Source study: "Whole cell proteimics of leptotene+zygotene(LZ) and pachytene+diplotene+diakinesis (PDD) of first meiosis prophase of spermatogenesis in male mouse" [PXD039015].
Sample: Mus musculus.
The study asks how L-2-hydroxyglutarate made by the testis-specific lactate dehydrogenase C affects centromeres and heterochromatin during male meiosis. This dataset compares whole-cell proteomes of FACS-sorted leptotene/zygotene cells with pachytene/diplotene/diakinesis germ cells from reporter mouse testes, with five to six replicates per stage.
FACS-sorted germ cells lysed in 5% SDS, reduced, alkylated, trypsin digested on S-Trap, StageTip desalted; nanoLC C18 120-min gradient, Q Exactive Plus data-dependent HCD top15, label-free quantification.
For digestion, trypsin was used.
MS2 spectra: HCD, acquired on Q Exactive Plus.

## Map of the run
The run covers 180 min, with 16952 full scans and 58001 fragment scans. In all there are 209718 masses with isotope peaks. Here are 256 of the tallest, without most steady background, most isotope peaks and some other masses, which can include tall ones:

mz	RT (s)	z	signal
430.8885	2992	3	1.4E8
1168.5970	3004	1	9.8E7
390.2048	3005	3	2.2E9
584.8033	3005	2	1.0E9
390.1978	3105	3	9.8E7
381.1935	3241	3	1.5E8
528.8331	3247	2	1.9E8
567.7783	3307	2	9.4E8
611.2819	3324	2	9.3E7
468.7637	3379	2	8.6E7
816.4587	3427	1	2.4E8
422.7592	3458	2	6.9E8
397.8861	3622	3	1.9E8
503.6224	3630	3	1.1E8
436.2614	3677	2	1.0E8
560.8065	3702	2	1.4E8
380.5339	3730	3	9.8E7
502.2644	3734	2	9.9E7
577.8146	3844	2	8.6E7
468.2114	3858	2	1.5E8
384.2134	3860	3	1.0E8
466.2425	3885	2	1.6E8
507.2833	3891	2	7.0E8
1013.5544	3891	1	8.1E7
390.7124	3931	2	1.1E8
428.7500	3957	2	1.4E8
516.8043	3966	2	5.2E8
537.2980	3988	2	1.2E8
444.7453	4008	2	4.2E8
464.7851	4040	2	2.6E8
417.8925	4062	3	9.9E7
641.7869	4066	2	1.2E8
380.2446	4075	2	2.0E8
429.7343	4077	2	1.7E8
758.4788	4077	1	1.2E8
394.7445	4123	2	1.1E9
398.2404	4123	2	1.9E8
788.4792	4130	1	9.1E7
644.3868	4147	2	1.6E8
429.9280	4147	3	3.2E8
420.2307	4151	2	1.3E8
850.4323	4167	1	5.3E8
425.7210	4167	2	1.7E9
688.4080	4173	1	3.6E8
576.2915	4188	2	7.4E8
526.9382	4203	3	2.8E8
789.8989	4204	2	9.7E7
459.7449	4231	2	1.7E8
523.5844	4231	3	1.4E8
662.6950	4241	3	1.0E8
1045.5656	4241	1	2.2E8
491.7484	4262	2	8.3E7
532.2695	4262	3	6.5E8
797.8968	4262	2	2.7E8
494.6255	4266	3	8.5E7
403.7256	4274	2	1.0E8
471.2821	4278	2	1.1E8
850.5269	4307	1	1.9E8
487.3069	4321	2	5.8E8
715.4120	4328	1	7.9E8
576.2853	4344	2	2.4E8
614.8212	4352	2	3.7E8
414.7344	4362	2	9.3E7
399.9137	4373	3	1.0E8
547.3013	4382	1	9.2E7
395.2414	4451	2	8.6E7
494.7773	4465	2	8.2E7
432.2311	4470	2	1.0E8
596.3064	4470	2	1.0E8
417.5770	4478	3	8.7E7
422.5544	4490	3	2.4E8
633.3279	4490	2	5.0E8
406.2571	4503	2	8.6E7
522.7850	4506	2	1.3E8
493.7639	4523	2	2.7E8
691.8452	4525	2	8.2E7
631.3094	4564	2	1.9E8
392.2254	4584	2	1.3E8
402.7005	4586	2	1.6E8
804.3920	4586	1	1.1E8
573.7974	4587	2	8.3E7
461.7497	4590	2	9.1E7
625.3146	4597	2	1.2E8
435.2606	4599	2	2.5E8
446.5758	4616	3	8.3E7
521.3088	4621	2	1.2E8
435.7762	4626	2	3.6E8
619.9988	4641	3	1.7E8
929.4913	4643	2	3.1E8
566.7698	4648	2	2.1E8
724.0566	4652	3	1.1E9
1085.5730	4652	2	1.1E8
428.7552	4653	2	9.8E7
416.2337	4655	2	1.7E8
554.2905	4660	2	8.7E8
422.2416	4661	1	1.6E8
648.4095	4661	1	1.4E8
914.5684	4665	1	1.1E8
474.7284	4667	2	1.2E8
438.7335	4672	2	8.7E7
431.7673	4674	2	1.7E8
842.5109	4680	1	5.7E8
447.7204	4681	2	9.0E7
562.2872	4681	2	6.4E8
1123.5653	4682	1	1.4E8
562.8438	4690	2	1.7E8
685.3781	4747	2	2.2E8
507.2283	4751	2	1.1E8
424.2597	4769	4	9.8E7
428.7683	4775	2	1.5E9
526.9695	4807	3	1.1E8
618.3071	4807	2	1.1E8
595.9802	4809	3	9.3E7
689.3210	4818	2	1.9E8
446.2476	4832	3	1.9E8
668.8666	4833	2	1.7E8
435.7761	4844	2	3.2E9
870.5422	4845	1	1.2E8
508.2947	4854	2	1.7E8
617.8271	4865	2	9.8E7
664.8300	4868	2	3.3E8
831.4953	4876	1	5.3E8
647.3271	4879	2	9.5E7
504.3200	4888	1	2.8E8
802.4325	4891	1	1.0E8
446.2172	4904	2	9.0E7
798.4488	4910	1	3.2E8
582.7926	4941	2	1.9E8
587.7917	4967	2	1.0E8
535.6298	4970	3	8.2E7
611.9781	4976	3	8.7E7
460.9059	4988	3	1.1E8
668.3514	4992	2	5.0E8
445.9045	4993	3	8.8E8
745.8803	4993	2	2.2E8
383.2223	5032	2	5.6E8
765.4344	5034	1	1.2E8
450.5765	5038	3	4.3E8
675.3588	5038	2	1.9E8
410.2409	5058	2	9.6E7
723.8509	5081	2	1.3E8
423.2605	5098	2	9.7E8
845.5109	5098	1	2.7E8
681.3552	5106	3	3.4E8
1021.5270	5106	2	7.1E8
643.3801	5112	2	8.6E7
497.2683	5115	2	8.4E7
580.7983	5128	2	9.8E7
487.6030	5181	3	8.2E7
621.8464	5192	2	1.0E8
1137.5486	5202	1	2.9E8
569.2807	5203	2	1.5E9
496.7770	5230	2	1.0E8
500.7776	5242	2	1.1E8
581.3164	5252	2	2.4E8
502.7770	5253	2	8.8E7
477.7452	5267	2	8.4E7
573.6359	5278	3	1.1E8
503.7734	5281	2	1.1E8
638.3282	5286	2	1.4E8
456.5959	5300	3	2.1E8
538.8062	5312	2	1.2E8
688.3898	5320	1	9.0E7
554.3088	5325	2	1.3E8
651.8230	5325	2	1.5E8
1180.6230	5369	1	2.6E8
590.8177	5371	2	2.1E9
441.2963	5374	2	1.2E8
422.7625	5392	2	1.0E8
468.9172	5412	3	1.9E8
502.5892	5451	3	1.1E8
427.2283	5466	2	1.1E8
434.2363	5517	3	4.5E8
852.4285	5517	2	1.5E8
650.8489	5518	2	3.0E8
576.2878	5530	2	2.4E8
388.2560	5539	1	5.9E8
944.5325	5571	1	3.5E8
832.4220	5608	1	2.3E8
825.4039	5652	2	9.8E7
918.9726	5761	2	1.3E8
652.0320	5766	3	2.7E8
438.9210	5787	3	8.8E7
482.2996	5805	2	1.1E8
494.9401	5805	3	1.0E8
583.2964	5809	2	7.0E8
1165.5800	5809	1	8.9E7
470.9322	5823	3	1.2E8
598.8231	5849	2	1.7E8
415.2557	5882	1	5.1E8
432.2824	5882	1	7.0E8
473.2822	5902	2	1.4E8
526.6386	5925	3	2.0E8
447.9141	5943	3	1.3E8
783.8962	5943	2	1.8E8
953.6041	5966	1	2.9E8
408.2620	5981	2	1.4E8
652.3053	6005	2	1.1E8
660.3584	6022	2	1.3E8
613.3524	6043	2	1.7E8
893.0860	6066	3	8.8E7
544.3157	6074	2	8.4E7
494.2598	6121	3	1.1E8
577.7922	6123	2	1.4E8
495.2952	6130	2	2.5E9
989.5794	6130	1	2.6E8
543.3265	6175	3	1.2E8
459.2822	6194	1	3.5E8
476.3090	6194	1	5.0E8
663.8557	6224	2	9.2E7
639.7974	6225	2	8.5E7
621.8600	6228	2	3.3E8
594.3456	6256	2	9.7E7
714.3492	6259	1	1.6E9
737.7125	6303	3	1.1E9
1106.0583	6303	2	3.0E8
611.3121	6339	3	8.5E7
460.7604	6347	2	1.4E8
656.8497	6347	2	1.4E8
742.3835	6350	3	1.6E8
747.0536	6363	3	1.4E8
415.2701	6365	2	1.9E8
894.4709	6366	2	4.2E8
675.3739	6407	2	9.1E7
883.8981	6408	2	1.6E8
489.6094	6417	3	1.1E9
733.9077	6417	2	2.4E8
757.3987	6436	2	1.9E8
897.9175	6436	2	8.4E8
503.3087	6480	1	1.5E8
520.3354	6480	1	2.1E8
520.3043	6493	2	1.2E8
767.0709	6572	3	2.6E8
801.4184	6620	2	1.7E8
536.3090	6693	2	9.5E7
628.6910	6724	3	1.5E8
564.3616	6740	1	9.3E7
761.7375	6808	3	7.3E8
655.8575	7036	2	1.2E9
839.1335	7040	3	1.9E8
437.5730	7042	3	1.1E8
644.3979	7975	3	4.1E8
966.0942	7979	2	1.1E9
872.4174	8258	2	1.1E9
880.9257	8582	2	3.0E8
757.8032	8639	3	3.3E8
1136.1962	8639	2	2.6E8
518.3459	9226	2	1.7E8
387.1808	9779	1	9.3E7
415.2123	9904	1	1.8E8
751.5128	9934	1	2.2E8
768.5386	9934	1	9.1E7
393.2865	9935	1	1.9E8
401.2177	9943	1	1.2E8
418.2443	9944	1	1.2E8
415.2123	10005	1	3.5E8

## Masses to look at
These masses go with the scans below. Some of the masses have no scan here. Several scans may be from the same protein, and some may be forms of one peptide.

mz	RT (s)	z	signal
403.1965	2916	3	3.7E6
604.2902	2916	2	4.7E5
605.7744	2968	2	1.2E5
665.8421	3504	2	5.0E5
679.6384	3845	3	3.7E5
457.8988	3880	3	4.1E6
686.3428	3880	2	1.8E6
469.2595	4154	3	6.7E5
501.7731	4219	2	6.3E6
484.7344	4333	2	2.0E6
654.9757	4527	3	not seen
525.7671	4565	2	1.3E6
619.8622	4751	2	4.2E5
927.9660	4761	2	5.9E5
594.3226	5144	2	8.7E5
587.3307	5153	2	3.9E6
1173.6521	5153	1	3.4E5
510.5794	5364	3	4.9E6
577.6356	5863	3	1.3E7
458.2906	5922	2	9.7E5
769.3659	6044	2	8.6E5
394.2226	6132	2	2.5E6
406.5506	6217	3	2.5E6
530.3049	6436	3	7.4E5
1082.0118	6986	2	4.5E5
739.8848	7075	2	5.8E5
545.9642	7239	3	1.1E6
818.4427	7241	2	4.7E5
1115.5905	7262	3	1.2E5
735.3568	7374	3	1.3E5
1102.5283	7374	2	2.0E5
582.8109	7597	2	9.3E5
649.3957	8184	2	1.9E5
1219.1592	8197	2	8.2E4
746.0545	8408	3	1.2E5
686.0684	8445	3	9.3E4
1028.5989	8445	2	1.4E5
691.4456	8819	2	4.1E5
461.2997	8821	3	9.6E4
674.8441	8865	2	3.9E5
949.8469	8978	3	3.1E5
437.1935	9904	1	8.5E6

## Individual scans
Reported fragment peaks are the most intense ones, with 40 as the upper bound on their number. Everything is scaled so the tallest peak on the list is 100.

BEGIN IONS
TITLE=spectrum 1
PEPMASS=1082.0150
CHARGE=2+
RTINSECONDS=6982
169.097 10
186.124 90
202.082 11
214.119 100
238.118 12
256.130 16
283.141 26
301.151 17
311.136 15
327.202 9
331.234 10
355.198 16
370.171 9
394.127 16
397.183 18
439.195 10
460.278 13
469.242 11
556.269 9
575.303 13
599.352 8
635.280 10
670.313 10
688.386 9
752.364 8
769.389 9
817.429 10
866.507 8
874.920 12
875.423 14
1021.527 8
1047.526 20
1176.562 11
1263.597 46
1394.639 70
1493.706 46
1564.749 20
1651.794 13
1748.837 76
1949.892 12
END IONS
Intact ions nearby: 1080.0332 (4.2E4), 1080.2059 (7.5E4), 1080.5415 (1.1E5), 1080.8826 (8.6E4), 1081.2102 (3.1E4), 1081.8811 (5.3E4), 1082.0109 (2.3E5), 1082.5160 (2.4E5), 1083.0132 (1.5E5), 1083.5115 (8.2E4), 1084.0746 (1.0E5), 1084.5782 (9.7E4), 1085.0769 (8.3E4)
Interpretation: NVSNPSAVMSETEEIDEALK
Conf.: almost certain, 99%
From: RING finger protein 17 (Rnf17, Q99MV7)
Marked peaks:
b2 214.119
a2 186.124
y16 1748.837
y12 1394.639
y13 1493.706
y11 1263.597
b3-H2O 283.141
y14 1564.749
y9 1047.526
b4-H2O 397.183
b3 301.151
int(PSAV) 355.198
int(PSA) 256.130
y16^2+ M+1 875.423
y15 1651.794
y5 575.303
y4 460.278
int(PSA-H2O) 238.118
y16^2+ 874.920
y18 1949.892
int(SN) 202.082
y10 1176.562
y7 817.429
b7 670.313
y3 331.234
int(NPSA) 370.171
b8 769.389
y6 688.386
b8-NH3 752.364

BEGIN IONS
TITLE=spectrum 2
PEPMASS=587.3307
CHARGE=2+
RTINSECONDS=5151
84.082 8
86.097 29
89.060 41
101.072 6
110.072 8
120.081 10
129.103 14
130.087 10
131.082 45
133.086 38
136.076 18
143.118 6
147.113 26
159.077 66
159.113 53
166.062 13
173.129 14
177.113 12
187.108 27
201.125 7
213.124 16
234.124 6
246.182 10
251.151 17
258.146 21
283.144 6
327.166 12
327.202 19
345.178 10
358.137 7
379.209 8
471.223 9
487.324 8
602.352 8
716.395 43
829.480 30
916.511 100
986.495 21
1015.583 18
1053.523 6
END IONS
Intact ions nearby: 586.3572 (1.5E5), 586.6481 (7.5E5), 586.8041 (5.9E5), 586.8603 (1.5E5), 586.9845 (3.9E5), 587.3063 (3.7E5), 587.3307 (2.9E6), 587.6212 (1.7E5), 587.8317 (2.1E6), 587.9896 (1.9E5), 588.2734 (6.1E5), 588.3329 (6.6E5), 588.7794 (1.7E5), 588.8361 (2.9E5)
Interpretation: SAVSINDQLVK
Conf.: almost certain, 99%
From: RING finger protein 17 (Rnf17, Q99MV7)
Marked peaks:
y8 916.511
b2 159.077
int(VS-CO) 159.113
a2 131.082
y6 716.395
y7 829.480
immonium L/I 86.097
int(VS) 187.108
y1 147.113
b3 258.146
y9 1015.583
y1-H2O 129.103
int(SI-CO) 173.129
b4-H2O 327.166
b4 345.178
y2 246.182
y1-NH3 130.087
int(INDQ) 471.223
y5 602.352
y4 487.324
immonium K-NH3 84.082
int(NDQ) 358.137
int(SI) 201.125
immonium Q 101.072

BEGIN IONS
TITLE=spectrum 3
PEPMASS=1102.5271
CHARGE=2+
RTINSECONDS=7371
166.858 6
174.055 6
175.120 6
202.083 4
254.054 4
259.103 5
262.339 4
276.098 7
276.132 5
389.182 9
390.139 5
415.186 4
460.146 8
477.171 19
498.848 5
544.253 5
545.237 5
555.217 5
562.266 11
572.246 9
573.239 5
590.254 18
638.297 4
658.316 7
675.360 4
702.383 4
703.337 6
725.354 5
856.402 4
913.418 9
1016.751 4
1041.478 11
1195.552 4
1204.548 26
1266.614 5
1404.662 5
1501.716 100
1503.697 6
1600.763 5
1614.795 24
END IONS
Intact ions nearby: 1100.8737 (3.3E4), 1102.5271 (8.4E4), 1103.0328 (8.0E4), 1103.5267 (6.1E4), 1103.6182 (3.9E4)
Interpretation: SNGW[Dioxidation]ILPTVYQGMYNATTR
Conf.: highly likely, 90%
From: Aflatoxin B1 aldehyde reductase member 2 (Akr7a2, Q8CG76)
Marked peaks:
y13 1501.716
y10 1204.548
y14 1614.795
b4 477.171
b5 590.254
a5 562.266
y9 1041.478
int(GW[Dioxidation]I) 389.182
y8 913.418
b5-H2O 572.246
b4-NH3 460.146
int(GW[Dioxidation]) 276.098
b6 703.337
y1 175.120
b3 259.103
b5-NH3 573.239
y12 1404.662
y6 725.354
int(NGW[Dioxidation]) 390.139
b2 202.083
y7 856.402

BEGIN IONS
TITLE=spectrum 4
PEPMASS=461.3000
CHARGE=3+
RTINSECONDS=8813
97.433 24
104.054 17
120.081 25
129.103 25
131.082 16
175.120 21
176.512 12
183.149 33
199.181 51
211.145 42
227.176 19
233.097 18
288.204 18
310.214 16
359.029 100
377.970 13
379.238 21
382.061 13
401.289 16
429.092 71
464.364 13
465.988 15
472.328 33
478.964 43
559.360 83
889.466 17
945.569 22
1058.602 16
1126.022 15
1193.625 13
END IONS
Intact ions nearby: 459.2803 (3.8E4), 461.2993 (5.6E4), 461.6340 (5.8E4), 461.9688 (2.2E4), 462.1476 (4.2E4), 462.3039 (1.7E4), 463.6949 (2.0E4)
Interpretation: ILPLVSSISALLR
Conf.: almost certain, 99%
From: Kinetochore-associated protein 1 (Kntc1, Q8C3Y4)
Marked peaks:
y5 559.360
a2 199.181
y4 472.328
y9 945.569
y1 175.120
b2 227.176
y2 288.204
y3 401.289
int(PLV) 310.214

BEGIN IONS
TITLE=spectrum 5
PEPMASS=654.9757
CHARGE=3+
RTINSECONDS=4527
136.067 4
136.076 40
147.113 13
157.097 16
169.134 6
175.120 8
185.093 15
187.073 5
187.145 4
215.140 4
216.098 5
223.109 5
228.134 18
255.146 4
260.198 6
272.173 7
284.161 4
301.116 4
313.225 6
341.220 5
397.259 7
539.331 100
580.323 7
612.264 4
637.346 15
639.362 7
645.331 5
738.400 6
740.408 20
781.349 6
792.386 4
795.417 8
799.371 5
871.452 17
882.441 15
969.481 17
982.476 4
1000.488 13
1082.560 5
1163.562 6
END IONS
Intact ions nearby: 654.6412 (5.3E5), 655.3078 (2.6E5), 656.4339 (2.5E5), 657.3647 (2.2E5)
Interpretation: SPVNGEAGSYEMTNQHIK at M+1
Conf.: almost certain, 98%
From: CTD small phosphatase-like protein 2 (Ctdspl2, Q8BG15)
Marked peaks:
immonium Y 136.076
y6 740.408
y7 871.452
a2 157.097
b2 185.093
y1 147.113
y8 1000.488
y5 639.362
y3 397.259
b9-H2O 781.349
y9 1163.562
y2 260.198
b9 799.371
int(AGS) 216.098
int(NGE) 301.116
y8-H2O 982.476
b3 284.161

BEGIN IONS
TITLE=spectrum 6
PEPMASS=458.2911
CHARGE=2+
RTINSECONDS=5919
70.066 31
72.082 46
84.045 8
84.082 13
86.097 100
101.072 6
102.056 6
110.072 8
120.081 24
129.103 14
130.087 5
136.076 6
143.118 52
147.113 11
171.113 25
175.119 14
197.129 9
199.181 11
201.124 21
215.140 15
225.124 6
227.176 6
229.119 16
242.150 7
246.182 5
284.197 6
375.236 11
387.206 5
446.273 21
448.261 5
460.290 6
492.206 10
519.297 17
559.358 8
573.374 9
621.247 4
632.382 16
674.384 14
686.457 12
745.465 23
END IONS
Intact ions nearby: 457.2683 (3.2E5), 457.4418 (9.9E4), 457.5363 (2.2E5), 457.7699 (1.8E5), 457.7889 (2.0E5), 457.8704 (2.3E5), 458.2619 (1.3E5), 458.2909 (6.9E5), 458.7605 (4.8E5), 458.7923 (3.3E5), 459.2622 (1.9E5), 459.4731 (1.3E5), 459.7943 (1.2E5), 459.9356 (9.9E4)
Interpretation: AVLLAMAVK
Conf.: almost certain, 99%
From: Proteasome assembly chaperone 3 (Psmg3, Q9CZH3)
Marked peaks:
immonium L/I 86.097
a2 143.118
immonium V 72.082
b2 171.113
y7 745.465
y5 519.297
y6 632.382
y1-H2O 129.103
immonium K-NH3 84.082
y1 147.113
int(LL-CO) 199.181
int(LL) 227.176
b3 284.197
int(LAMA) 387.206
y2 246.182
y1-NH3 130.087
y4 448.261

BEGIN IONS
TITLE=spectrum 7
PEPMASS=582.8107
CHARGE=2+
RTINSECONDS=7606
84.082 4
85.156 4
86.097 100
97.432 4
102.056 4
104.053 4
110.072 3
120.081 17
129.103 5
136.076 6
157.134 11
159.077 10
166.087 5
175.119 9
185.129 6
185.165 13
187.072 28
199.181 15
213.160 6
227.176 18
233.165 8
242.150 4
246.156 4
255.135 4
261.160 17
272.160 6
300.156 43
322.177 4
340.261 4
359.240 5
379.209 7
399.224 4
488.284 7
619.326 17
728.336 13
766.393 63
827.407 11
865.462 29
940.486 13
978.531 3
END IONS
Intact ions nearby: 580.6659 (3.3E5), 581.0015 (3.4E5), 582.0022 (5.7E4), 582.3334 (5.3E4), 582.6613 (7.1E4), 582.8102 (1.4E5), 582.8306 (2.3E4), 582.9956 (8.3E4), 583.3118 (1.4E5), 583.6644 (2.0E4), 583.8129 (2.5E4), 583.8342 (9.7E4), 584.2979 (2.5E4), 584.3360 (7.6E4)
Interpretation: DALVFMELAR
Conf.: almost certain, 99%
From: RING finger protein 17 (Rnf17, Q99MV7)
Marked peaks:
immonium L/I 86.097
y6 766.393
b3 300.156
y7 865.462
b2 187.072
immonium F 120.081
y5 619.326
int(LV-CO) 185.165
int(AL-CO) 157.134
a2 159.077
y1 175.119
y4 488.284
int(AL) 185.129
a3 272.160
int(LV) 213.160
y3 359.240
b4 399.224
immonium E 102.056
y2 246.156
immonium M 104.053

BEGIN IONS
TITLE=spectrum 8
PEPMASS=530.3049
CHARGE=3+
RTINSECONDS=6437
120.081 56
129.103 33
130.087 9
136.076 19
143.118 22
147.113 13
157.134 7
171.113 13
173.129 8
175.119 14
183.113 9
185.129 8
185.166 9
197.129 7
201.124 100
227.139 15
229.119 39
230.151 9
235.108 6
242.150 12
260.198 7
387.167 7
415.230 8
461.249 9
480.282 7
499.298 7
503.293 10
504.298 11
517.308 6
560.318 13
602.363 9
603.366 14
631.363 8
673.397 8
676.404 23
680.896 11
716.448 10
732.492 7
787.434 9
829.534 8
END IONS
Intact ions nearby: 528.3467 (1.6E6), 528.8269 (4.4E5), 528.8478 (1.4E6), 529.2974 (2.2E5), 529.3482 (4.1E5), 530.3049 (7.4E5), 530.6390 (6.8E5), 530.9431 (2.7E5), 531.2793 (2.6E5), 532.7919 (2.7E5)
Interpretation: DLVDITKQPVGYLK
Conf.: almost certain, 99%
From: General transcription factor IIF subunit 2 (Gtf2f2, Q8R0A0)
Marked peaks:
a2 201.124
b2 229.119
y1-H2O 129.103
y6 676.404
immonium Y 136.076
y1 147.113
y12^2+ 680.896
y1-NH3 130.087
y7-NH3 787.434
int(TK) 230.151
y11^2+ 631.363
y4 480.282
int(PV) 197.129
y2 260.198
y9^2+ 517.308

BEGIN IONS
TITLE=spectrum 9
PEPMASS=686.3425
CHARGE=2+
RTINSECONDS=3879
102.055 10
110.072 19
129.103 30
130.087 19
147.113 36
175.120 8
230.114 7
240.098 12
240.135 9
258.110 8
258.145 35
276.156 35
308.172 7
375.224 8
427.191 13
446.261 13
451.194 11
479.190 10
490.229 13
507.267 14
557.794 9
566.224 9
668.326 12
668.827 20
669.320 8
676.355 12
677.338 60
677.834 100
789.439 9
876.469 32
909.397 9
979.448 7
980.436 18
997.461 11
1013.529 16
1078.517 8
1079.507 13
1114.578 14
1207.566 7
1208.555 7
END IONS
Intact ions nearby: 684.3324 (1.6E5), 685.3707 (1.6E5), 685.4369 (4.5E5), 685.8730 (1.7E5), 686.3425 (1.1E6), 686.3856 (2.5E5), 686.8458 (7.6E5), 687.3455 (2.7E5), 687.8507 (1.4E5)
Interpretation: QETHSLTEAVEK
Conf.: almost certain, 99%
From: RING finger protein 17 (Rnf17, Q99MV7)
Marked peaks:
precursor-NH3^2+ 677.834
precursor-H2O^2+ 677.338
y1 147.113
y2 276.156
y2-H2O 258.145
y8 876.469
y1-H2O 129.103
immonium H 110.072
y1-NH3 130.087
b9-NH3 980.436
y9 1013.529
y10 1114.578
y9^2+ 507.267
b10-NH3 1079.507
y4 446.261
b9-H2O^2+ 490.229
y6 676.355
b2-H2O 240.098
b9 997.461
b4-NH3 479.190
immonium E 102.055
y7 789.439
y10^2+ 557.794
b5-NH3 566.224
b8-NH3 909.397
b2 258.110
y3 375.224
b10-H2O 1078.517
b9-H2O 979.448
b11-NH3 1208.555
a2 230.114
b11-H2O 1207.566

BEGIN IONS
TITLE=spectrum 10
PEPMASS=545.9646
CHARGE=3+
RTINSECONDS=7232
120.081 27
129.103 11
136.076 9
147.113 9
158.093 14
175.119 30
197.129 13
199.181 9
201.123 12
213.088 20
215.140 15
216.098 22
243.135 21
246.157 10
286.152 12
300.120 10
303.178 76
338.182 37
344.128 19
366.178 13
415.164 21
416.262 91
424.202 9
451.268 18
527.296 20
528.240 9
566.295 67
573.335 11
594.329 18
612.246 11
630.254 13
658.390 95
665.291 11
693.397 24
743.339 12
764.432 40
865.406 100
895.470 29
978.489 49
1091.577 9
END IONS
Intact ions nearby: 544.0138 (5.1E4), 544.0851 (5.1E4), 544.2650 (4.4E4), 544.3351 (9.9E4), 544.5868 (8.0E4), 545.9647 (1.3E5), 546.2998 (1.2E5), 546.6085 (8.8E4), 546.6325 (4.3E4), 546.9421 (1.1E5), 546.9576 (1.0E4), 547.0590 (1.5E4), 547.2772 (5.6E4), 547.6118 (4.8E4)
Interpretation: SLHLDPSDILELGAR
Conf.: almost certain, 99%
From: RING finger protein 17 (Rnf17, Q99MV7)
Marked peaks:
b8 865.406
y6 658.390
y4 416.262
y3 303.178
b5 566.295
b9 978.489
b3 338.182
y1 175.119
int(LE) 243.135
int(DP) 213.088
y5-H2O 527.296
b4 451.268
int(LE-CO) 215.140
y1-NH3 158.093
int(HLD) 366.178
b2 201.123
y3-NH3 286.152
int(DPS) 300.120
y2 246.157
b8-H2O^2+ 424.202
b10 1091.577

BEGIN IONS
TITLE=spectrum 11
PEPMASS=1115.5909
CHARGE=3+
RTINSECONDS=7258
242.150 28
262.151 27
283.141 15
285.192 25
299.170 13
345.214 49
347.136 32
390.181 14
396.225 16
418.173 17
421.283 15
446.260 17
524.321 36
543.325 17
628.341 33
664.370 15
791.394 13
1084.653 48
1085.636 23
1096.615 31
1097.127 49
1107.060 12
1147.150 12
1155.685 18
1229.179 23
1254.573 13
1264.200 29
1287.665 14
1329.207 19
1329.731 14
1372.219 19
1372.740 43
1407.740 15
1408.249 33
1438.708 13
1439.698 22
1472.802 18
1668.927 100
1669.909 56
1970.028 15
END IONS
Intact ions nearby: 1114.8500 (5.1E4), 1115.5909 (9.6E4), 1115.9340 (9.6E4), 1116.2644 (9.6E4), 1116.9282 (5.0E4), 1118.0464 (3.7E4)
Interpretation: LAGAW[Dioxidation]ASEAYTPQGLKPVSTEAPPIIFATPTK
Conf.: about even, 40%
Could also be: anything else (about even, 60%)
From: Cytochrome c oxidase subunit 7A2-like, mitochondrial (Cox7a2l, Q61387), if the peptide is right
Marked peaks:
y16 1668.927
y3 345.214
y10 1084.653
int(PQGLK) 524.321
y27^2+ M+1 1408.249
int(GAW[Dioxidation]) 347.136
y21^2+ 1096.615
y24^2+ 1264.200
b3 242.150
y26^2+ 1372.219
y11 1155.685
y14 1472.802
int(AGAW[Dioxidation]) 418.173
y4 446.260
int(PQGL) 396.225
y27^2+ 1407.740
int(PPII) 421.283
y6 664.370
int(PQG) 283.141
int(QGL) 299.170
y22^2+ 1147.150

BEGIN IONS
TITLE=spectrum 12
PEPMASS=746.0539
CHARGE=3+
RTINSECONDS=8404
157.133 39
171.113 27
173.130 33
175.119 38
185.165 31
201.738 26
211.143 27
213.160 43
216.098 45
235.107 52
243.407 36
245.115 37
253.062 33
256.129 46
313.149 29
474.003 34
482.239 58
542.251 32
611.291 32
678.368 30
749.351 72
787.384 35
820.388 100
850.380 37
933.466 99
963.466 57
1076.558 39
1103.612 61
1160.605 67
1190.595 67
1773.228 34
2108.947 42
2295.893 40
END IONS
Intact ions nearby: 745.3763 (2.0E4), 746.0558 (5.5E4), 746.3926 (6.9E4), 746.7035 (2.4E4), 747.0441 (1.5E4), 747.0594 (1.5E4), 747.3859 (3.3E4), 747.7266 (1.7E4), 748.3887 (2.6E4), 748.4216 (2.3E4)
Interpretation: DFPHAGPQLLGGILADEMGLGK
Conf.: highly likely, 90%
From: E3 ubiquitin-protein ligase SHPRH (Shprh, Q7TPQ3)
Marked peaks:
y8 820.388
y9 933.466
y7 749.351
b12 1190.595
y12 1160.605
b9^2+ 482.239
b9 963.466
a2 235.107
b10 1076.558
b8 850.380
int(LG) 171.113

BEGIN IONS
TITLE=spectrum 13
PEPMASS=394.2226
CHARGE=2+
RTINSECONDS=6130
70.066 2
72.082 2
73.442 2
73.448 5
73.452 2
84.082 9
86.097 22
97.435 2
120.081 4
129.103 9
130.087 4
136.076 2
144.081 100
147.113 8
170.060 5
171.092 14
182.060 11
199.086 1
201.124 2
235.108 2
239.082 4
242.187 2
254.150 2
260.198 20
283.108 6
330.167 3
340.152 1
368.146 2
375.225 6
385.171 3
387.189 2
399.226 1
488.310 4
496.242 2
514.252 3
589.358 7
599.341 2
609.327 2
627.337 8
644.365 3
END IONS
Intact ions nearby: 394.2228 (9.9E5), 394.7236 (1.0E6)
Interpretation: [Gln->pyro-Glu]-QPVGYLK
Conf.: highly likely, 90%
From: General transcription factor IIF subunit 2 (Gtf2f2, Q8R0A0)
Marked peaks:
immonium L/I 86.097
y2 260.198
immonium K-NH3 84.082
y1-H2O 129.103
y1 147.113
y1-NH3 130.087
immonium P 70.066
int(PVG) 254.150
y2-H2O 242.187
immonium V 72.082
immonium Y 136.076

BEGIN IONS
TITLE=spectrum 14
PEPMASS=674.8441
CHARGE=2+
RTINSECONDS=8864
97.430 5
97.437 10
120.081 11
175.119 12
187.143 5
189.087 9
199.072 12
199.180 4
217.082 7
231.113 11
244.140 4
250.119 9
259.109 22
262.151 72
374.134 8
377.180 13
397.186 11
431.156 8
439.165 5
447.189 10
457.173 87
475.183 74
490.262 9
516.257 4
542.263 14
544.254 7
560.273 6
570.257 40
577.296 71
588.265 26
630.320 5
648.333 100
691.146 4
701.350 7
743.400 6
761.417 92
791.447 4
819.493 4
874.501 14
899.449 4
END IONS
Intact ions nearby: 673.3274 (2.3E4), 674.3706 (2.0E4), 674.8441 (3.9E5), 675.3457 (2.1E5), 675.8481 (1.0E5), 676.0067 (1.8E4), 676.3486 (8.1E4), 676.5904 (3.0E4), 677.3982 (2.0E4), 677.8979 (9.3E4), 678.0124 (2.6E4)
Interpretation: [Gln->pyro-Glu]-QFDTLLASLDSR
Conf.: almost certain, 99%
From: RING finger protein 17 (Rnf17, Q99MV7)
Marked peaks:
y6 648.333
y7 761.417
b4-H2O 457.173
b4 475.183
y2 262.151
y5 577.296
b5-H2O 570.257
b5 588.265
b2 259.109
y8 874.501
y3 377.180
int(DT-H2O) 199.072
y1 175.119
immonium F 120.081
a2 231.113
a4 447.189
y4 490.262
int(DT-CO) 189.087
b3 374.134
b6 701.350
int(DT) 217.082
y5-NH3 560.273
y7-H2O 743.400
y6-H2O 630.320
y2-H2O 244.140

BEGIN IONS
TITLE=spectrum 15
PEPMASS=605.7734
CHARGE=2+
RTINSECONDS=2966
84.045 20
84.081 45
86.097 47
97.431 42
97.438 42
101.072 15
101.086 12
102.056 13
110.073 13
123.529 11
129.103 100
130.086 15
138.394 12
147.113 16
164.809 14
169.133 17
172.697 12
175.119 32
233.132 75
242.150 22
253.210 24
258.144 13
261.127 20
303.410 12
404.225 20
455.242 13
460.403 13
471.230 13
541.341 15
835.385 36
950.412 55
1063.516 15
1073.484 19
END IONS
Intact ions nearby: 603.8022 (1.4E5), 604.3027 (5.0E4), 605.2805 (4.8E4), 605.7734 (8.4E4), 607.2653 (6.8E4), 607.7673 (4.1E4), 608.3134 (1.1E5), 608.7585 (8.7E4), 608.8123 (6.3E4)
Interpretation: M[Oxidation]LDSTQDQTR
Conf.: almost certain, 99%
From: RING finger protein 17 (Rnf17, Q99MV7)
Marked peaks:
a2 233.132
y8 950.412
immonium L/I 86.097
y7 835.385
y1 175.119
b2 261.127
immonium Q-NH3 84.045
y3 404.225
y9 1063.516
immonium Q 101.072

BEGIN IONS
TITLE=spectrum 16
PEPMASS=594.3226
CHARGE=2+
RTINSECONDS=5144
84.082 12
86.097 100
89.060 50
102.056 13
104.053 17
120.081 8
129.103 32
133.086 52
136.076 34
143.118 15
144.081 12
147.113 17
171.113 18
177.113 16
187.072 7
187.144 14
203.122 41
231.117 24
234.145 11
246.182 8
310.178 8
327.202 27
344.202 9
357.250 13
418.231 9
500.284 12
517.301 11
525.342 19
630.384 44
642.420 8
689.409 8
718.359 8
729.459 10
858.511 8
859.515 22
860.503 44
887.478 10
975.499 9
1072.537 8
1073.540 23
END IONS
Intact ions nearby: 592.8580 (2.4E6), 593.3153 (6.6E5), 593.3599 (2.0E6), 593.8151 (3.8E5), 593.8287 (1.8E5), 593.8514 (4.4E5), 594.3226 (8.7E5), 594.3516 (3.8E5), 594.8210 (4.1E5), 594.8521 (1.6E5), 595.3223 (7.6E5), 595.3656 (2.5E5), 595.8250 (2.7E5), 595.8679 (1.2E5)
Interpretation: [Acetyl]-MEDKPLVVSK
Conf.: highly likely, 90%
From: Proteasome assembly chaperone 3 (Psmg3, Q9CZH3)
Marked peaks:
immonium L/I 86.097
y1-H2O 129.103
y1 147.113
immonium M 104.053
immonium E 102.056
immonium K-NH3 84.082
y2 234.145
y6 642.420

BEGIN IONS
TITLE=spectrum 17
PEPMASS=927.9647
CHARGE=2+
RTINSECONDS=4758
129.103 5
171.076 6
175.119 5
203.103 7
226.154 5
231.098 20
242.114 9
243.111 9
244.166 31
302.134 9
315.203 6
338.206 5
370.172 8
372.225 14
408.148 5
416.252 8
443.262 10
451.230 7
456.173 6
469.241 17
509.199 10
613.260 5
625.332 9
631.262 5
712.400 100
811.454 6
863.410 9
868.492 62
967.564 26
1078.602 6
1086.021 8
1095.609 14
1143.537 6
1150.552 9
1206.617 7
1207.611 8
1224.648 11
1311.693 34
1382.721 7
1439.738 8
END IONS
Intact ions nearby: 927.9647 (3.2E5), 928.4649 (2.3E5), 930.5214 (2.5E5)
Interpretation: TEANGASEQVGVPTAAGAPK
Conf.: almost certain, 99%
From: Splicing factor YJU2 (Yju2, Q9D6J3)
Marked peaks:
y8 712.400
y10 868.492
y14 1311.693
y2 244.166
y11 967.564
b2 231.098
int(PTAAGA) 469.241
y4 372.225
y12 1095.609
y13 1224.648
y5 443.262
int(ANG) 243.111
b3 302.134
y16 1439.738
y13-NH3 1207.611
a2 203.103
y15 1382.721
y3 315.203
b5-NH3 456.173
y12-NH3 1078.602
y9 811.454
b12 1143.537
y2-H2O 226.154
b7 631.262
y1-H2O 129.103
b7-H2O 613.260

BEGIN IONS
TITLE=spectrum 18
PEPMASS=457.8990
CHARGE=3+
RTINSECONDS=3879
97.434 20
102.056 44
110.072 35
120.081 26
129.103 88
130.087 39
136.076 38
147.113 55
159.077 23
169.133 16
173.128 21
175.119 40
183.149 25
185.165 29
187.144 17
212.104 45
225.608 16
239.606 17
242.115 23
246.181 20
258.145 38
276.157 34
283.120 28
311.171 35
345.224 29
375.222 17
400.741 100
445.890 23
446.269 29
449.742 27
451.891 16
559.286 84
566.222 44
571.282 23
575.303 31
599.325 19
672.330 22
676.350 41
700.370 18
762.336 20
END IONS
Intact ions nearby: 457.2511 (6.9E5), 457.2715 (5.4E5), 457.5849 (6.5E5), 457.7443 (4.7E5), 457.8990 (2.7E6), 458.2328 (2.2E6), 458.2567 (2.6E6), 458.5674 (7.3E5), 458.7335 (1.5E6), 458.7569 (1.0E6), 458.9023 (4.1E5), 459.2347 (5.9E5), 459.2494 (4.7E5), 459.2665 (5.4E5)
Same neutral mass as scan 9, in a different charge state and at about the same time. The peaks in common include scan 9's y1, y2, y3, y4 and y6.
Interpretation: QETHSLTEAVEK
Conf.: almost certain, 99%
From: RING finger protein 17 (Rnf17, Q99MV7)
Marked peaks:
y1-H2O 129.103
y1 147.113
immonium E 102.056
b5-NH3 566.222
y6 676.350
y1-NH3 130.087
y2-H2O 258.145
immonium H 110.072
y2 276.157
y5 575.303
y4 446.269
b5-H2O^2+ 283.120
b4-H2O^2+ 239.606
y3 375.222
precursor-H2O^3+ 451.891

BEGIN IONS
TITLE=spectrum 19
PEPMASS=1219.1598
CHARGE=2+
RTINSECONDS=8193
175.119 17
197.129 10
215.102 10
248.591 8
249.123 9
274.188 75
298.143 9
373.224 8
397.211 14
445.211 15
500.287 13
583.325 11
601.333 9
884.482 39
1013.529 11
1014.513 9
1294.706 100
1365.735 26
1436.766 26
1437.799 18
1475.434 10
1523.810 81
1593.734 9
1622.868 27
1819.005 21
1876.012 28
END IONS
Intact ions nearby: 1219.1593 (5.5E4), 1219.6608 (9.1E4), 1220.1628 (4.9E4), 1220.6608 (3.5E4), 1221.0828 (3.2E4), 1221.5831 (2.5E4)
Interpretation: VDVTFGPVVSAAPALEPEVLGDVR
Conf.: almost certain, 99%
From: HAUS augmin-like complex subunit 5 (Haus5, Q9D786)
Marked peaks:
y12 1294.706
y15 1523.810
y2 274.188
y8 884.482
y19 1876.012
y16 1622.868
y13 1365.735
y14 1436.766
y18 1819.005
y1 175.119
b4-H2O 397.211
y9 1013.529
int(PV) 197.129
b2 215.102
int(TF) 249.123

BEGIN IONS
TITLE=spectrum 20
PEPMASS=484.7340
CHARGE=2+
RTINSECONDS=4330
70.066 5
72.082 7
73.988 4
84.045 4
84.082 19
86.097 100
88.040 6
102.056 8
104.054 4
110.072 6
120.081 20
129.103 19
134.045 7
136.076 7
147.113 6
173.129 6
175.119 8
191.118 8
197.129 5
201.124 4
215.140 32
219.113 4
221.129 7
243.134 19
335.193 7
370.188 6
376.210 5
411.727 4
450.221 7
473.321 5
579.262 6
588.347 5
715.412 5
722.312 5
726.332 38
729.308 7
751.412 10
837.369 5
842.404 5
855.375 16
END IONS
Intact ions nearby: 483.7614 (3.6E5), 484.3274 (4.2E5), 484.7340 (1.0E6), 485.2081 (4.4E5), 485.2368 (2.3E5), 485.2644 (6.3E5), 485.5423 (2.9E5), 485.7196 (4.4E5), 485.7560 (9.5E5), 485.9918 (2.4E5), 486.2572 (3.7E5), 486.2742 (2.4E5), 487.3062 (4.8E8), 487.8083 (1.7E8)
Interpretation: IEFEDSTK
Conf.: almost certain, 99%
From: RING finger protein 17 (Rnf17, Q99MV7)
Marked peaks:
immonium L/I 86.097
y6 726.332
a2 215.140
immonium F 120.081
y1-H2O 129.103
immonium K-NH3 84.082
b2 243.134
y7 855.375
immonium E 102.056
y4 450.221
y3 335.193
immonium D 88.040
y1 147.113
y5 579.262
y7-H2O 837.369
immonium E-H2O 84.045

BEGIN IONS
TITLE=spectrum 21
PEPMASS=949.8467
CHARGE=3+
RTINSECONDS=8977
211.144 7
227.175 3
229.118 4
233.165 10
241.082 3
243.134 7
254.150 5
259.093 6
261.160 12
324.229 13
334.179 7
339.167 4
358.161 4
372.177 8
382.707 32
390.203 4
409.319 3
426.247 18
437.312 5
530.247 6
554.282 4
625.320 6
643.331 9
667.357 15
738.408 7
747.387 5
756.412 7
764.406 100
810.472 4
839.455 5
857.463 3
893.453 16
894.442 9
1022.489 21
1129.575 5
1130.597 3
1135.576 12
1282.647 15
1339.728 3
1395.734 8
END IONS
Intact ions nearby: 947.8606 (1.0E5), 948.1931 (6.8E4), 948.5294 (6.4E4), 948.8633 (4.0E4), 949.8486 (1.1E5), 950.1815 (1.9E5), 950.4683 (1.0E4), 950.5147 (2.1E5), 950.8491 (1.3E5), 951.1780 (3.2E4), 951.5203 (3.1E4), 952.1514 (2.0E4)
Interpretation: ATVEELLTSGQPLLIFLEEPPGSPGPR
Conf.: almost certain, 99%
From: Glycerol-3-phosphate acyltransferase 2, mitochondrial (Gpat2, Q14DK4)
Marked peaks:
y8 764.406
y8^2+ 382.707
y10 1022.489
y4 426.247
y9 893.453
y7 667.357
y12 1282.647
int(PLL) 324.229
int(IF) 261.160
y11 1135.576
int(IF-CO) 233.165
b6 643.331
int(EEL) 372.177
y13 1395.734
y7^2+ 334.179
b7 756.412
b7-H2O 738.408
int(EL) 243.134
int(PL) 211.144
b6-H2O 625.320
int(EE) 259.093
b5 530.247
y8-NH3 747.387
b3-H2O 254.150
b11 1129.575
b8-H2O 839.455
int(PLLI) 437.312
int(FLE) 390.203
int(VE) 229.118
int(PPGS) 339.167
int(VEE) 358.161
int(LL) 227.175
int(EE-H2O) 241.082
b8 857.463

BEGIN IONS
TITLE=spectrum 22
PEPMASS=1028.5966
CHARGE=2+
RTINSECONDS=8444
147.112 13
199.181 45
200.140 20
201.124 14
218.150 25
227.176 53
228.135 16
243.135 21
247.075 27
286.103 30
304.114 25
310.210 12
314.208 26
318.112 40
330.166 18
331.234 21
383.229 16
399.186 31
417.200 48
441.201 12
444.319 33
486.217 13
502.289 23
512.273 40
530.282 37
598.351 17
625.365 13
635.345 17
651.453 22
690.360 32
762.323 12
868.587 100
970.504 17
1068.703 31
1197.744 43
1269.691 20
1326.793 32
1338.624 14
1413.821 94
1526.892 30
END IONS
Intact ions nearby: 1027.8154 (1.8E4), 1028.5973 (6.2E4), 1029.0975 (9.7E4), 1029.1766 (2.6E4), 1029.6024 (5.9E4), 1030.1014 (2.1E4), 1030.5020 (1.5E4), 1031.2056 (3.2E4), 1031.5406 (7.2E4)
Interpretation: ILSSELSEESLPTLLLIAK
Conf.: almost certain, 99%
From: Kinetochore-associated protein 1 (Kntc1, Q8C3Y4)
Marked peaks:
y8 868.587
y13 1413.821
b2 227.176
int(LSSE) 417.200
a2 199.181
y11 1197.744
b5-H2O 512.273
b5 530.282
y4 444.319
y12 1326.793
y10 1068.703
int(SSE-H2O) 286.103
y14 1526.892
b3 314.208
y2 218.150
int(SSE) 304.114
a5 502.289
int(EL) 243.135
y3 331.234
y2-H2O 200.140
int(SEL) 330.166
b4-H2O 383.229
y2-NH3 201.124
y1 147.112

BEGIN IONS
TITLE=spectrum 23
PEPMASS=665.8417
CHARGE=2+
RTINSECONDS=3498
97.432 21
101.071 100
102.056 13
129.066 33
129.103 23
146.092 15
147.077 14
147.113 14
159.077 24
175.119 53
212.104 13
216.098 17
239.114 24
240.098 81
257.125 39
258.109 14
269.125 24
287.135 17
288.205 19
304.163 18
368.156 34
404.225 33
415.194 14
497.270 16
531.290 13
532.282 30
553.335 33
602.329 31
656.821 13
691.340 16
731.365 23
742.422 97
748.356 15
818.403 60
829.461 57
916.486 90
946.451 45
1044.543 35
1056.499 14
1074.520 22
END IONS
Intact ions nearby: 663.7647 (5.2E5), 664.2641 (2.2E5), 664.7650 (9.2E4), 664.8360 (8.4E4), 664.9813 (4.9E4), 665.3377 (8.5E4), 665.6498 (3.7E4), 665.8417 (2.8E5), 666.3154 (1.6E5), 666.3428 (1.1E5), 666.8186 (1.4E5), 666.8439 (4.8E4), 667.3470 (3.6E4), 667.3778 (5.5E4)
Interpretation: ASQQSSPIQTQR
Conf.: almost certain, 99%
From: CTD small phosphatase-like protein 2 (Ctdspl2, Q8BG15)
Marked peaks:
immonium Q 101.071
y6 742.422
y8 916.486
y7 829.461
y1 175.119
y9 1044.543
y3 404.225
y4 532.282
b3-H2O 269.125
b2 159.077
b3 287.135
b4 415.194
Further peaks fit a co-eluting peptide: EQQQSEANELR [z=2] - b2 258.109, y2 288.205, y4 531.290, y5 602.329, y6 731.365, y7 818.403, y9 1074.520

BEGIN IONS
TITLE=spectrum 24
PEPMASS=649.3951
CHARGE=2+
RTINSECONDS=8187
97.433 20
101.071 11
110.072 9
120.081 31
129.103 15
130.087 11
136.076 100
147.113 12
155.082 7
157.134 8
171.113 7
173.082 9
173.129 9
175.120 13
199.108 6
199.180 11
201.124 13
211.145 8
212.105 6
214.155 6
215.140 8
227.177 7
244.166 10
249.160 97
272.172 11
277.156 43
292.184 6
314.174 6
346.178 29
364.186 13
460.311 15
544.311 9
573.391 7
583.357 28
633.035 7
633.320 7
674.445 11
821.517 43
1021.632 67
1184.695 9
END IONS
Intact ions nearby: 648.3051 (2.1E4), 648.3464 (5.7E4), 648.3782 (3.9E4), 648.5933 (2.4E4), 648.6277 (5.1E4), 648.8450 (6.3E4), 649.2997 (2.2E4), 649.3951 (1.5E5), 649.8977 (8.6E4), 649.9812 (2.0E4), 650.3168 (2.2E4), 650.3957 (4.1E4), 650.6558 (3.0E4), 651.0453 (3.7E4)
Interpretation: IYSIFTLSLLK
Conf.: almost certain, 99%
From: Ras GTPase-activating protein 2 (Rasa2, P58069)
Marked peaks:
immonium Y 136.076
a2 249.160
y9 1021.632
b2 277.156
y7 821.517
immonium F 120.081
b3-H2O 346.178
y1-H2O 129.103
y4 460.311
b3 364.186
int(SI) 201.124
y1 147.113
y1-NH3 130.087
y6 674.445
int(LL-CO) 199.180
y10 1184.695
int(SI-CO) 173.129
int(TL) 215.140
int(LL) 227.177
y5 573.391

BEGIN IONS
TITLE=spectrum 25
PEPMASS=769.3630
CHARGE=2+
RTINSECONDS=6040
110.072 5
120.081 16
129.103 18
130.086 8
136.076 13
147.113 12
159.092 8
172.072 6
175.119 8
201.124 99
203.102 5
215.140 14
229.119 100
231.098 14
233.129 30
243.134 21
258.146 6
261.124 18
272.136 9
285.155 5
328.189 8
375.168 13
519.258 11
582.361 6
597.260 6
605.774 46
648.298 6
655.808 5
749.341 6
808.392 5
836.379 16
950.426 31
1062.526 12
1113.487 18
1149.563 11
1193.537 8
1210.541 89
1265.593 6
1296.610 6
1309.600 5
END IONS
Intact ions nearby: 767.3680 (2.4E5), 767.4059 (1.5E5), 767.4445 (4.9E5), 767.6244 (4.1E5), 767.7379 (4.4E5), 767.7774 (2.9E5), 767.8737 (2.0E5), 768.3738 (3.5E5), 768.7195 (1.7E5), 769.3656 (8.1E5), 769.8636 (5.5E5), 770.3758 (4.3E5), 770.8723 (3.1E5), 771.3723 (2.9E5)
Interpretation: DIVPYNSTEGWEK
Conf.: almost certain, 99%
From: RING finger protein 17 (Rnf17, Q99MV7)
Marked peaks:
b2 229.119
a2 201.124
y10 1210.541
y10^2+ 605.774
y8 950.426
int(PY-CO) 233.129
y9 1113.487
int(PY) 261.124
y1-H2O 129.103
y7 836.379
int(TE) 231.098
int(PYN) 375.168
immonium Y 136.076
y1 147.113
y4 519.258
immonium W 159.092
b3 328.189
y1-NH3 130.086
y5 648.298
y6 749.341
y10-NH3^2+ 597.260
y2-H2O 258.146
y11 1309.600
int(TE-CO) 203.102

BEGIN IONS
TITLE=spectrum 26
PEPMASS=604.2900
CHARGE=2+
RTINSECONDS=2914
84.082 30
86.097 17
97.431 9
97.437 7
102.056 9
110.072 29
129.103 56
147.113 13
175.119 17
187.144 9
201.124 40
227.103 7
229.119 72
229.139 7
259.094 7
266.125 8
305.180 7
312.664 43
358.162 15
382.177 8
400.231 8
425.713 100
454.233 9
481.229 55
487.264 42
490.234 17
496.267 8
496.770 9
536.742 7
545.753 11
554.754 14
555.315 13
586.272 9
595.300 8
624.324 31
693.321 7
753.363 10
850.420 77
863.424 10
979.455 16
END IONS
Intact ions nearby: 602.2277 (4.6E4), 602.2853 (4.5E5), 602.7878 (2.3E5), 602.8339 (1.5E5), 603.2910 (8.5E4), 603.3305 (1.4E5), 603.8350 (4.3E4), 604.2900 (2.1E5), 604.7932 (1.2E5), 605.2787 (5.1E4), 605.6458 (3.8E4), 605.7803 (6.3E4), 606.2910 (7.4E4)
Interpretation: VEEPEHGASPR
Conf.: almost certain, 99%
From: Uncharacterized protein FAM241A (Fam241a, Q9CZL2)
Marked peaks:
y8^2+ 425.713
y8 850.420
b2 229.119
y9-H2O^2+ 481.229
y6^2+ 312.664
y5 487.264
a2 201.124
y6 624.324
immonium H 110.072
y1 175.119
y9^2+ 490.234
y9 979.455
b3 358.162
y10^2+ 554.754
y10-H2O^2+ 545.753
y7 753.363
immonium E 102.056
int(HGA) 266.125
int(EP) 227.103
int(EE) 259.094

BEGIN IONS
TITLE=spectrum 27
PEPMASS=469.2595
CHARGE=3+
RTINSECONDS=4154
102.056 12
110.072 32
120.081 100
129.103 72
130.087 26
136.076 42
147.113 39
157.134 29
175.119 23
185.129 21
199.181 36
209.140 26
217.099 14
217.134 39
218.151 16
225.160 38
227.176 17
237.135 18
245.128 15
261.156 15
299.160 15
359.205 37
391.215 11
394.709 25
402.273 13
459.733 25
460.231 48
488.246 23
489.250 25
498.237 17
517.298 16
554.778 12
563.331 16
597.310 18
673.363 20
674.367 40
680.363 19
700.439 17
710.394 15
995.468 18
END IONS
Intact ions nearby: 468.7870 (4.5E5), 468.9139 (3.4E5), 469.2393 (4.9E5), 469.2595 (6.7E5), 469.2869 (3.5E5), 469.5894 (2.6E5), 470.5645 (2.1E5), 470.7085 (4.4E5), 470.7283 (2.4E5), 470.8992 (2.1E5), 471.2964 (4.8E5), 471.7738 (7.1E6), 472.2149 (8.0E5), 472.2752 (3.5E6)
Interpretation: LALISSDKSEQSK
Conf.: highly likely, 90%
From: Kinetochore-associated protein 1 (Kntc1, Q8C3Y4)
Marked peaks:
y1-H2O 129.103
y1 147.113
a2 157.134
y1-NH3 130.087
b2 185.129
y9 995.468
y9^2+ 498.237
y10^2+ 554.778
immonium E 102.056

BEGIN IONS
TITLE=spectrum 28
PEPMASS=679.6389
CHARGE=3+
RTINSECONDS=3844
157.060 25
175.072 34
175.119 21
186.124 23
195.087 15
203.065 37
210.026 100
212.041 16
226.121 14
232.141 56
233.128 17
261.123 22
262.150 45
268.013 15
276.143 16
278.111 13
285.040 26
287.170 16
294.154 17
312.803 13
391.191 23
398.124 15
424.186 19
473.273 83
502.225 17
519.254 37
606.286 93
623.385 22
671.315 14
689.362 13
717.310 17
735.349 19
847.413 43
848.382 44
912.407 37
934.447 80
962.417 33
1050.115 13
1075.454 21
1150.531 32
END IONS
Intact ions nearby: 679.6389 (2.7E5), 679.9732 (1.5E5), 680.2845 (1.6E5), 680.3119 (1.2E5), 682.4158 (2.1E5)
Interpretation: SDTGKPYYYNNQSQESR
Conf.: almost certain, 99%
From: Pre-mRNA-processing factor 40 homolog B (Prpf40b, Q80W14)
Marked peaks:
y5 606.286
y2 262.150
y7 848.382
y4 519.254
b2 203.065
b8 912.407
a2 175.072
y8 962.417
y3 391.191
y1 175.119
b9 1075.454
int(PYY) 424.186
y4-NH3 502.225
y6-NH3 717.310
int(TGK) 287.170

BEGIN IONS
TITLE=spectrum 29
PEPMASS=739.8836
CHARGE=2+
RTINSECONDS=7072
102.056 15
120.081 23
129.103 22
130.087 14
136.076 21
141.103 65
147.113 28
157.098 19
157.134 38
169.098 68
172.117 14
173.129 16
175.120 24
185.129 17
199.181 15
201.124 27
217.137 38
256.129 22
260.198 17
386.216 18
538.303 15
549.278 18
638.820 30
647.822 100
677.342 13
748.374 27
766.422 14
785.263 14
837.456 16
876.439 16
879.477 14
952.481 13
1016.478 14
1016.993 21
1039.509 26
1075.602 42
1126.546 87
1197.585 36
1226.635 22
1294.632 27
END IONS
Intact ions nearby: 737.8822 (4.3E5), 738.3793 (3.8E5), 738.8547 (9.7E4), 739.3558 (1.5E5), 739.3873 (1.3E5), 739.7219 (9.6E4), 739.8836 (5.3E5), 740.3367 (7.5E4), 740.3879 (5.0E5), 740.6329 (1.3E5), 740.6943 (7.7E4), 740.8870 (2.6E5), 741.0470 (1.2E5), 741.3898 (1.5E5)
Interpretation: ALPASSDAFMEVLK
Conf.: almost certain, 99%
From: Kinetochore-associated protein 1 (Kntc1, Q8C3Y4)
Marked peaks:
y12^2+ 647.822
y10 1126.546
int(PA) 169.098
int(PA-CO) 141.103
a2 157.134
y11 1197.585
y12-H2O^2+ 638.820
y1 147.113
y12 1294.632
y9 1039.509
immonium F 120.081
int(PAS) 256.129
y1-H2O 129.103
b2 185.129
y2 260.198
y7 837.456
immonium E 102.056
y6 766.422
y1-NH3 130.087
y8 952.481

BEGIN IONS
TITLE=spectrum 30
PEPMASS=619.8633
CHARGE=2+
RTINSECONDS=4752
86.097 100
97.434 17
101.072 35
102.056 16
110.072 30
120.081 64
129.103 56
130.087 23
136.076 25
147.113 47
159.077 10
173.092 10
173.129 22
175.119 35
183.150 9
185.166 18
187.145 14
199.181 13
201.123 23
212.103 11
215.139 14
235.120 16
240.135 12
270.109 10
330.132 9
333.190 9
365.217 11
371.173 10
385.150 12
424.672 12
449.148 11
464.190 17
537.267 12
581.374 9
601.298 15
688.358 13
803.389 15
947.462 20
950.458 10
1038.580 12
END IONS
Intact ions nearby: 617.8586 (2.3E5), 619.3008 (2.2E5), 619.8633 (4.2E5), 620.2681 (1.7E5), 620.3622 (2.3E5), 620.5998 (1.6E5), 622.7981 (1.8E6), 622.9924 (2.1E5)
Interpretation: LSGTEAVLIAHK
Conf.: highly likely, 90%
From: Kinetochore-associated protein 1 (Kntc1, Q8C3Y4)
Marked peaks:
immonium L/I 86.097
y1-H2O 129.103
y1 147.113
immonium H 110.072
y1-NH3 130.087
b2 201.123
a2 173.129
immonium E 102.056
b3-H2O 240.135
y10 1038.580
y5 581.374

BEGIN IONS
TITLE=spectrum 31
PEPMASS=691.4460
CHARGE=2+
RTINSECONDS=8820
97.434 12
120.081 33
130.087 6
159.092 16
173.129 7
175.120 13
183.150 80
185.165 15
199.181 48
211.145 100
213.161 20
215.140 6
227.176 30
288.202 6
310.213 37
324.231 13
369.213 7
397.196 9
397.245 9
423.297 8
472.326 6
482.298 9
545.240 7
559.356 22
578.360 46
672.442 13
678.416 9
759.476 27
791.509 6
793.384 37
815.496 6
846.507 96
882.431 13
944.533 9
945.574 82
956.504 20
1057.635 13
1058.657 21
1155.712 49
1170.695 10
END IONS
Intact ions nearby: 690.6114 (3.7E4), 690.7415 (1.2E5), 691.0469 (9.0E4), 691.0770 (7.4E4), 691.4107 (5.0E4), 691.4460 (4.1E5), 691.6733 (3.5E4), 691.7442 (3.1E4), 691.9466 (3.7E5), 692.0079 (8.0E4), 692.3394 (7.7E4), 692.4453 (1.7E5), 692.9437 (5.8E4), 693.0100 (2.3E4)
The same neutral mass as scan 4, at another charge and at about the same time. Shared peaks include scan 4's b2, y1, y2, y4, y5 and y9.
Interpretation: ILPLVSSISALLR
Conf.: almost certain, 99%
From: Kinetochore-associated protein 1 (Kntc1, Q8C3Y4)
Marked peaks:
int(LP) 211.145
y8 846.507
y9 945.574
int(LP-CO) 183.150
y11 1155.712
a2 199.181
y11^2+ 578.360
int(PLV) 310.213
b2 227.176
y7 759.476
y5 559.356
y10 1058.657
int(LV) 213.161
int(LV-CO) 185.165
b3 324.231
y1 175.120
y6 672.442
int(PLVS) 397.245
int(LPLV) 423.297
y2 288.202
y4 472.326

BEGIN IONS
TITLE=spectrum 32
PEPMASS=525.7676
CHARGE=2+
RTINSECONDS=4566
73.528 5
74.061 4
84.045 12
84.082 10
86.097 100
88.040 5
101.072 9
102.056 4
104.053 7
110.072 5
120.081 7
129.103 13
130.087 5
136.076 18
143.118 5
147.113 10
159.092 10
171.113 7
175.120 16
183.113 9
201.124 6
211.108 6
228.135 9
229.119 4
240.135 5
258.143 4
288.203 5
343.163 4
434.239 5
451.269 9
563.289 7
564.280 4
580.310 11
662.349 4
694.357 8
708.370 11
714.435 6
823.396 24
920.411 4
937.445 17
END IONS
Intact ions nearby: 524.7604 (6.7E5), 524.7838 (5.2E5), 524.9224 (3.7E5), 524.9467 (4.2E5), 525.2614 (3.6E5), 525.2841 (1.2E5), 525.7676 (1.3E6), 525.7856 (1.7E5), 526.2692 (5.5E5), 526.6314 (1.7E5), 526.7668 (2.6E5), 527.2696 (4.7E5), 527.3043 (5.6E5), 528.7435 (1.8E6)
Interpretation: LNDQEYLR
Conf.: almost certain, 99%
From: Kinetochore-associated protein 1 (Kntc1, Q8C3Y4)
Marked peaks:
immonium L/I 86.097
y6 823.396
immonium Y 136.076
y7 937.445
y1 175.120
immonium E-H2O 84.045
y5 708.370
y4 580.310
immonium Q 101.072
y3 451.269
b2 228.135
y4-NH3 563.289
b2-NH3 211.108
immonium D 88.040
y2 288.203
y3-NH3 434.239
b3 343.163
y7-NH3 920.411
immonium E 102.056

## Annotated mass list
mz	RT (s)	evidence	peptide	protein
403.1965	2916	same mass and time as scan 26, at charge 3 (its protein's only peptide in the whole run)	VEEPEHGASPR	Fam241a (rests on one peptide)
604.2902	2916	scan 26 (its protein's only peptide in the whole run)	VEEPEHGASPR	Fam241a (rests on one peptide)
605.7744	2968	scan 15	M[Oxidation]LDSTQDQTR	Rnf17
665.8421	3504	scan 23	ASQQSSPIQTQR	Ctdspl2
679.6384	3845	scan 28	SDTGKPYYYNNQSQESR	Prpf40b
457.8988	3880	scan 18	QETHSLTEAVEK	Rnf17
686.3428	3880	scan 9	QETHSLTEAVEK	Rnf17
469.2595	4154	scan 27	LALISSDKSEQSK	Kntc1
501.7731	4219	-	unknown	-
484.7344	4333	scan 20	IEFEDSTK	Rnf17
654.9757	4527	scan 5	SPVNGEAGSYEMTNQHIK at M+1	Ctdspl2
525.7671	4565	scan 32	LNDQEYLR	Kntc1
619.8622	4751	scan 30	LSGTEAVLIAHK	Kntc1
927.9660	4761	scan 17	TEANGASEQVGVPTAAGAPK	Yju2
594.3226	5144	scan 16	[Acetyl]-MEDKPLVVSK	Psmg3
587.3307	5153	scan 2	SAVSINDQLVK	Rnf17
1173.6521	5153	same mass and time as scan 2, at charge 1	SAVSINDQLVK	Rnf17
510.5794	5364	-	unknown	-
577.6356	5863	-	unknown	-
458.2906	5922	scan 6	AVLLAMAVK	Psmg3
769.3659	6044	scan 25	DIVPYNSTEGWEK	Rnf17
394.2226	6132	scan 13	[Gln->pyro-Glu]-QPVGYLK	Gtf2f2
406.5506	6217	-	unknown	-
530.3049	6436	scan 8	DLVDITKQPVGYLK	Gtf2f2
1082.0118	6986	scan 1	NVSNPSAVMSETEEIDEALK	Rnf17
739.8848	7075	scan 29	ALPASSDAFMEVLK	Kntc1
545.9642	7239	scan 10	SLHLDPSDILELGAR	Rnf17
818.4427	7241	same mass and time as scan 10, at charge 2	SLHLDPSDILELGAR	Rnf17
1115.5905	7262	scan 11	LAGAW[Dioxidation]ASEAYTPQGLKPVSTEAPPIIFATPTK (only a guess)	Cox7a2l, if the peptide is right
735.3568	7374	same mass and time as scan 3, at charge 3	SNGW[Dioxidation]ILPTVYQGMYNATTR	Akr7a2
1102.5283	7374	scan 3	SNGW[Dioxidation]ILPTVYQGMYNATTR	Akr7a2
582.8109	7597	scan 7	DALVFMELAR	Rnf17
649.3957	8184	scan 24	IYSIFTLSLLK	Rasa2
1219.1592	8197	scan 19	VDVTFGPVVSAAPALEPEVLGDVR	Haus5
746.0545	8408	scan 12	DFPHAGPQLLGGILADEMGLGK	Shprh
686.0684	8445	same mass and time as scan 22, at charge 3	ILSSELSEESLPTLLLIAK	Kntc1
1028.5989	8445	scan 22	ILSSELSEESLPTLLLIAK	Kntc1
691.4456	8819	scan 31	ILPLVSSISALLR	Kntc1
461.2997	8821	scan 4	ILPLVSSISALLR	Kntc1
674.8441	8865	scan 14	[Gln->pyro-Glu]-QFDTLLASLDSR	Rnf17
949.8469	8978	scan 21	ATVEELLTSGQPLLIFLEEPPGSPGPR	Gpat2
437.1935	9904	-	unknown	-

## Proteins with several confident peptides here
- Scans 1, 2, 7, 9, 10, 14, 15, 18, 20 and 25: 9 peptides of RING finger protein 17 (Rnf17, Q99MV7). These scans cover residues 132-151, 166-199, 300-307, 480-494, 605-617, 666-675 and 872-882 of its 1640 residues.
- Scans 4, 22, 27, 29, 30, 31 and 32: 6 peptides of Kinetochore-associated protein 1 (Kntc1, Q8C3Y4). These scans cover residues 439-451, 505-518, 1248-1260, 1606-1624 and 1744-1763 of its 2207 residues.
- Scans 5 and 23: 2 peptides of CTD small phosphatase-like protein 2 (Ctdspl2, Q8BG15). These scans cover residues 8-19 and 104-121 of its 465 residues.
- Scans 6 and 16: 2 peptides of Proteasome assembly chaperone 3 (Psmg3, Q9CZH3). These scans cover residues 1-10 and 94-102 of its 122 residues.
- Scans 8 and 13: 2 peptides of General transcription factor IIF subunit 2 (Gtf2f2, Q8R0A0). These scans cover residues 201-214 of its 249 residues.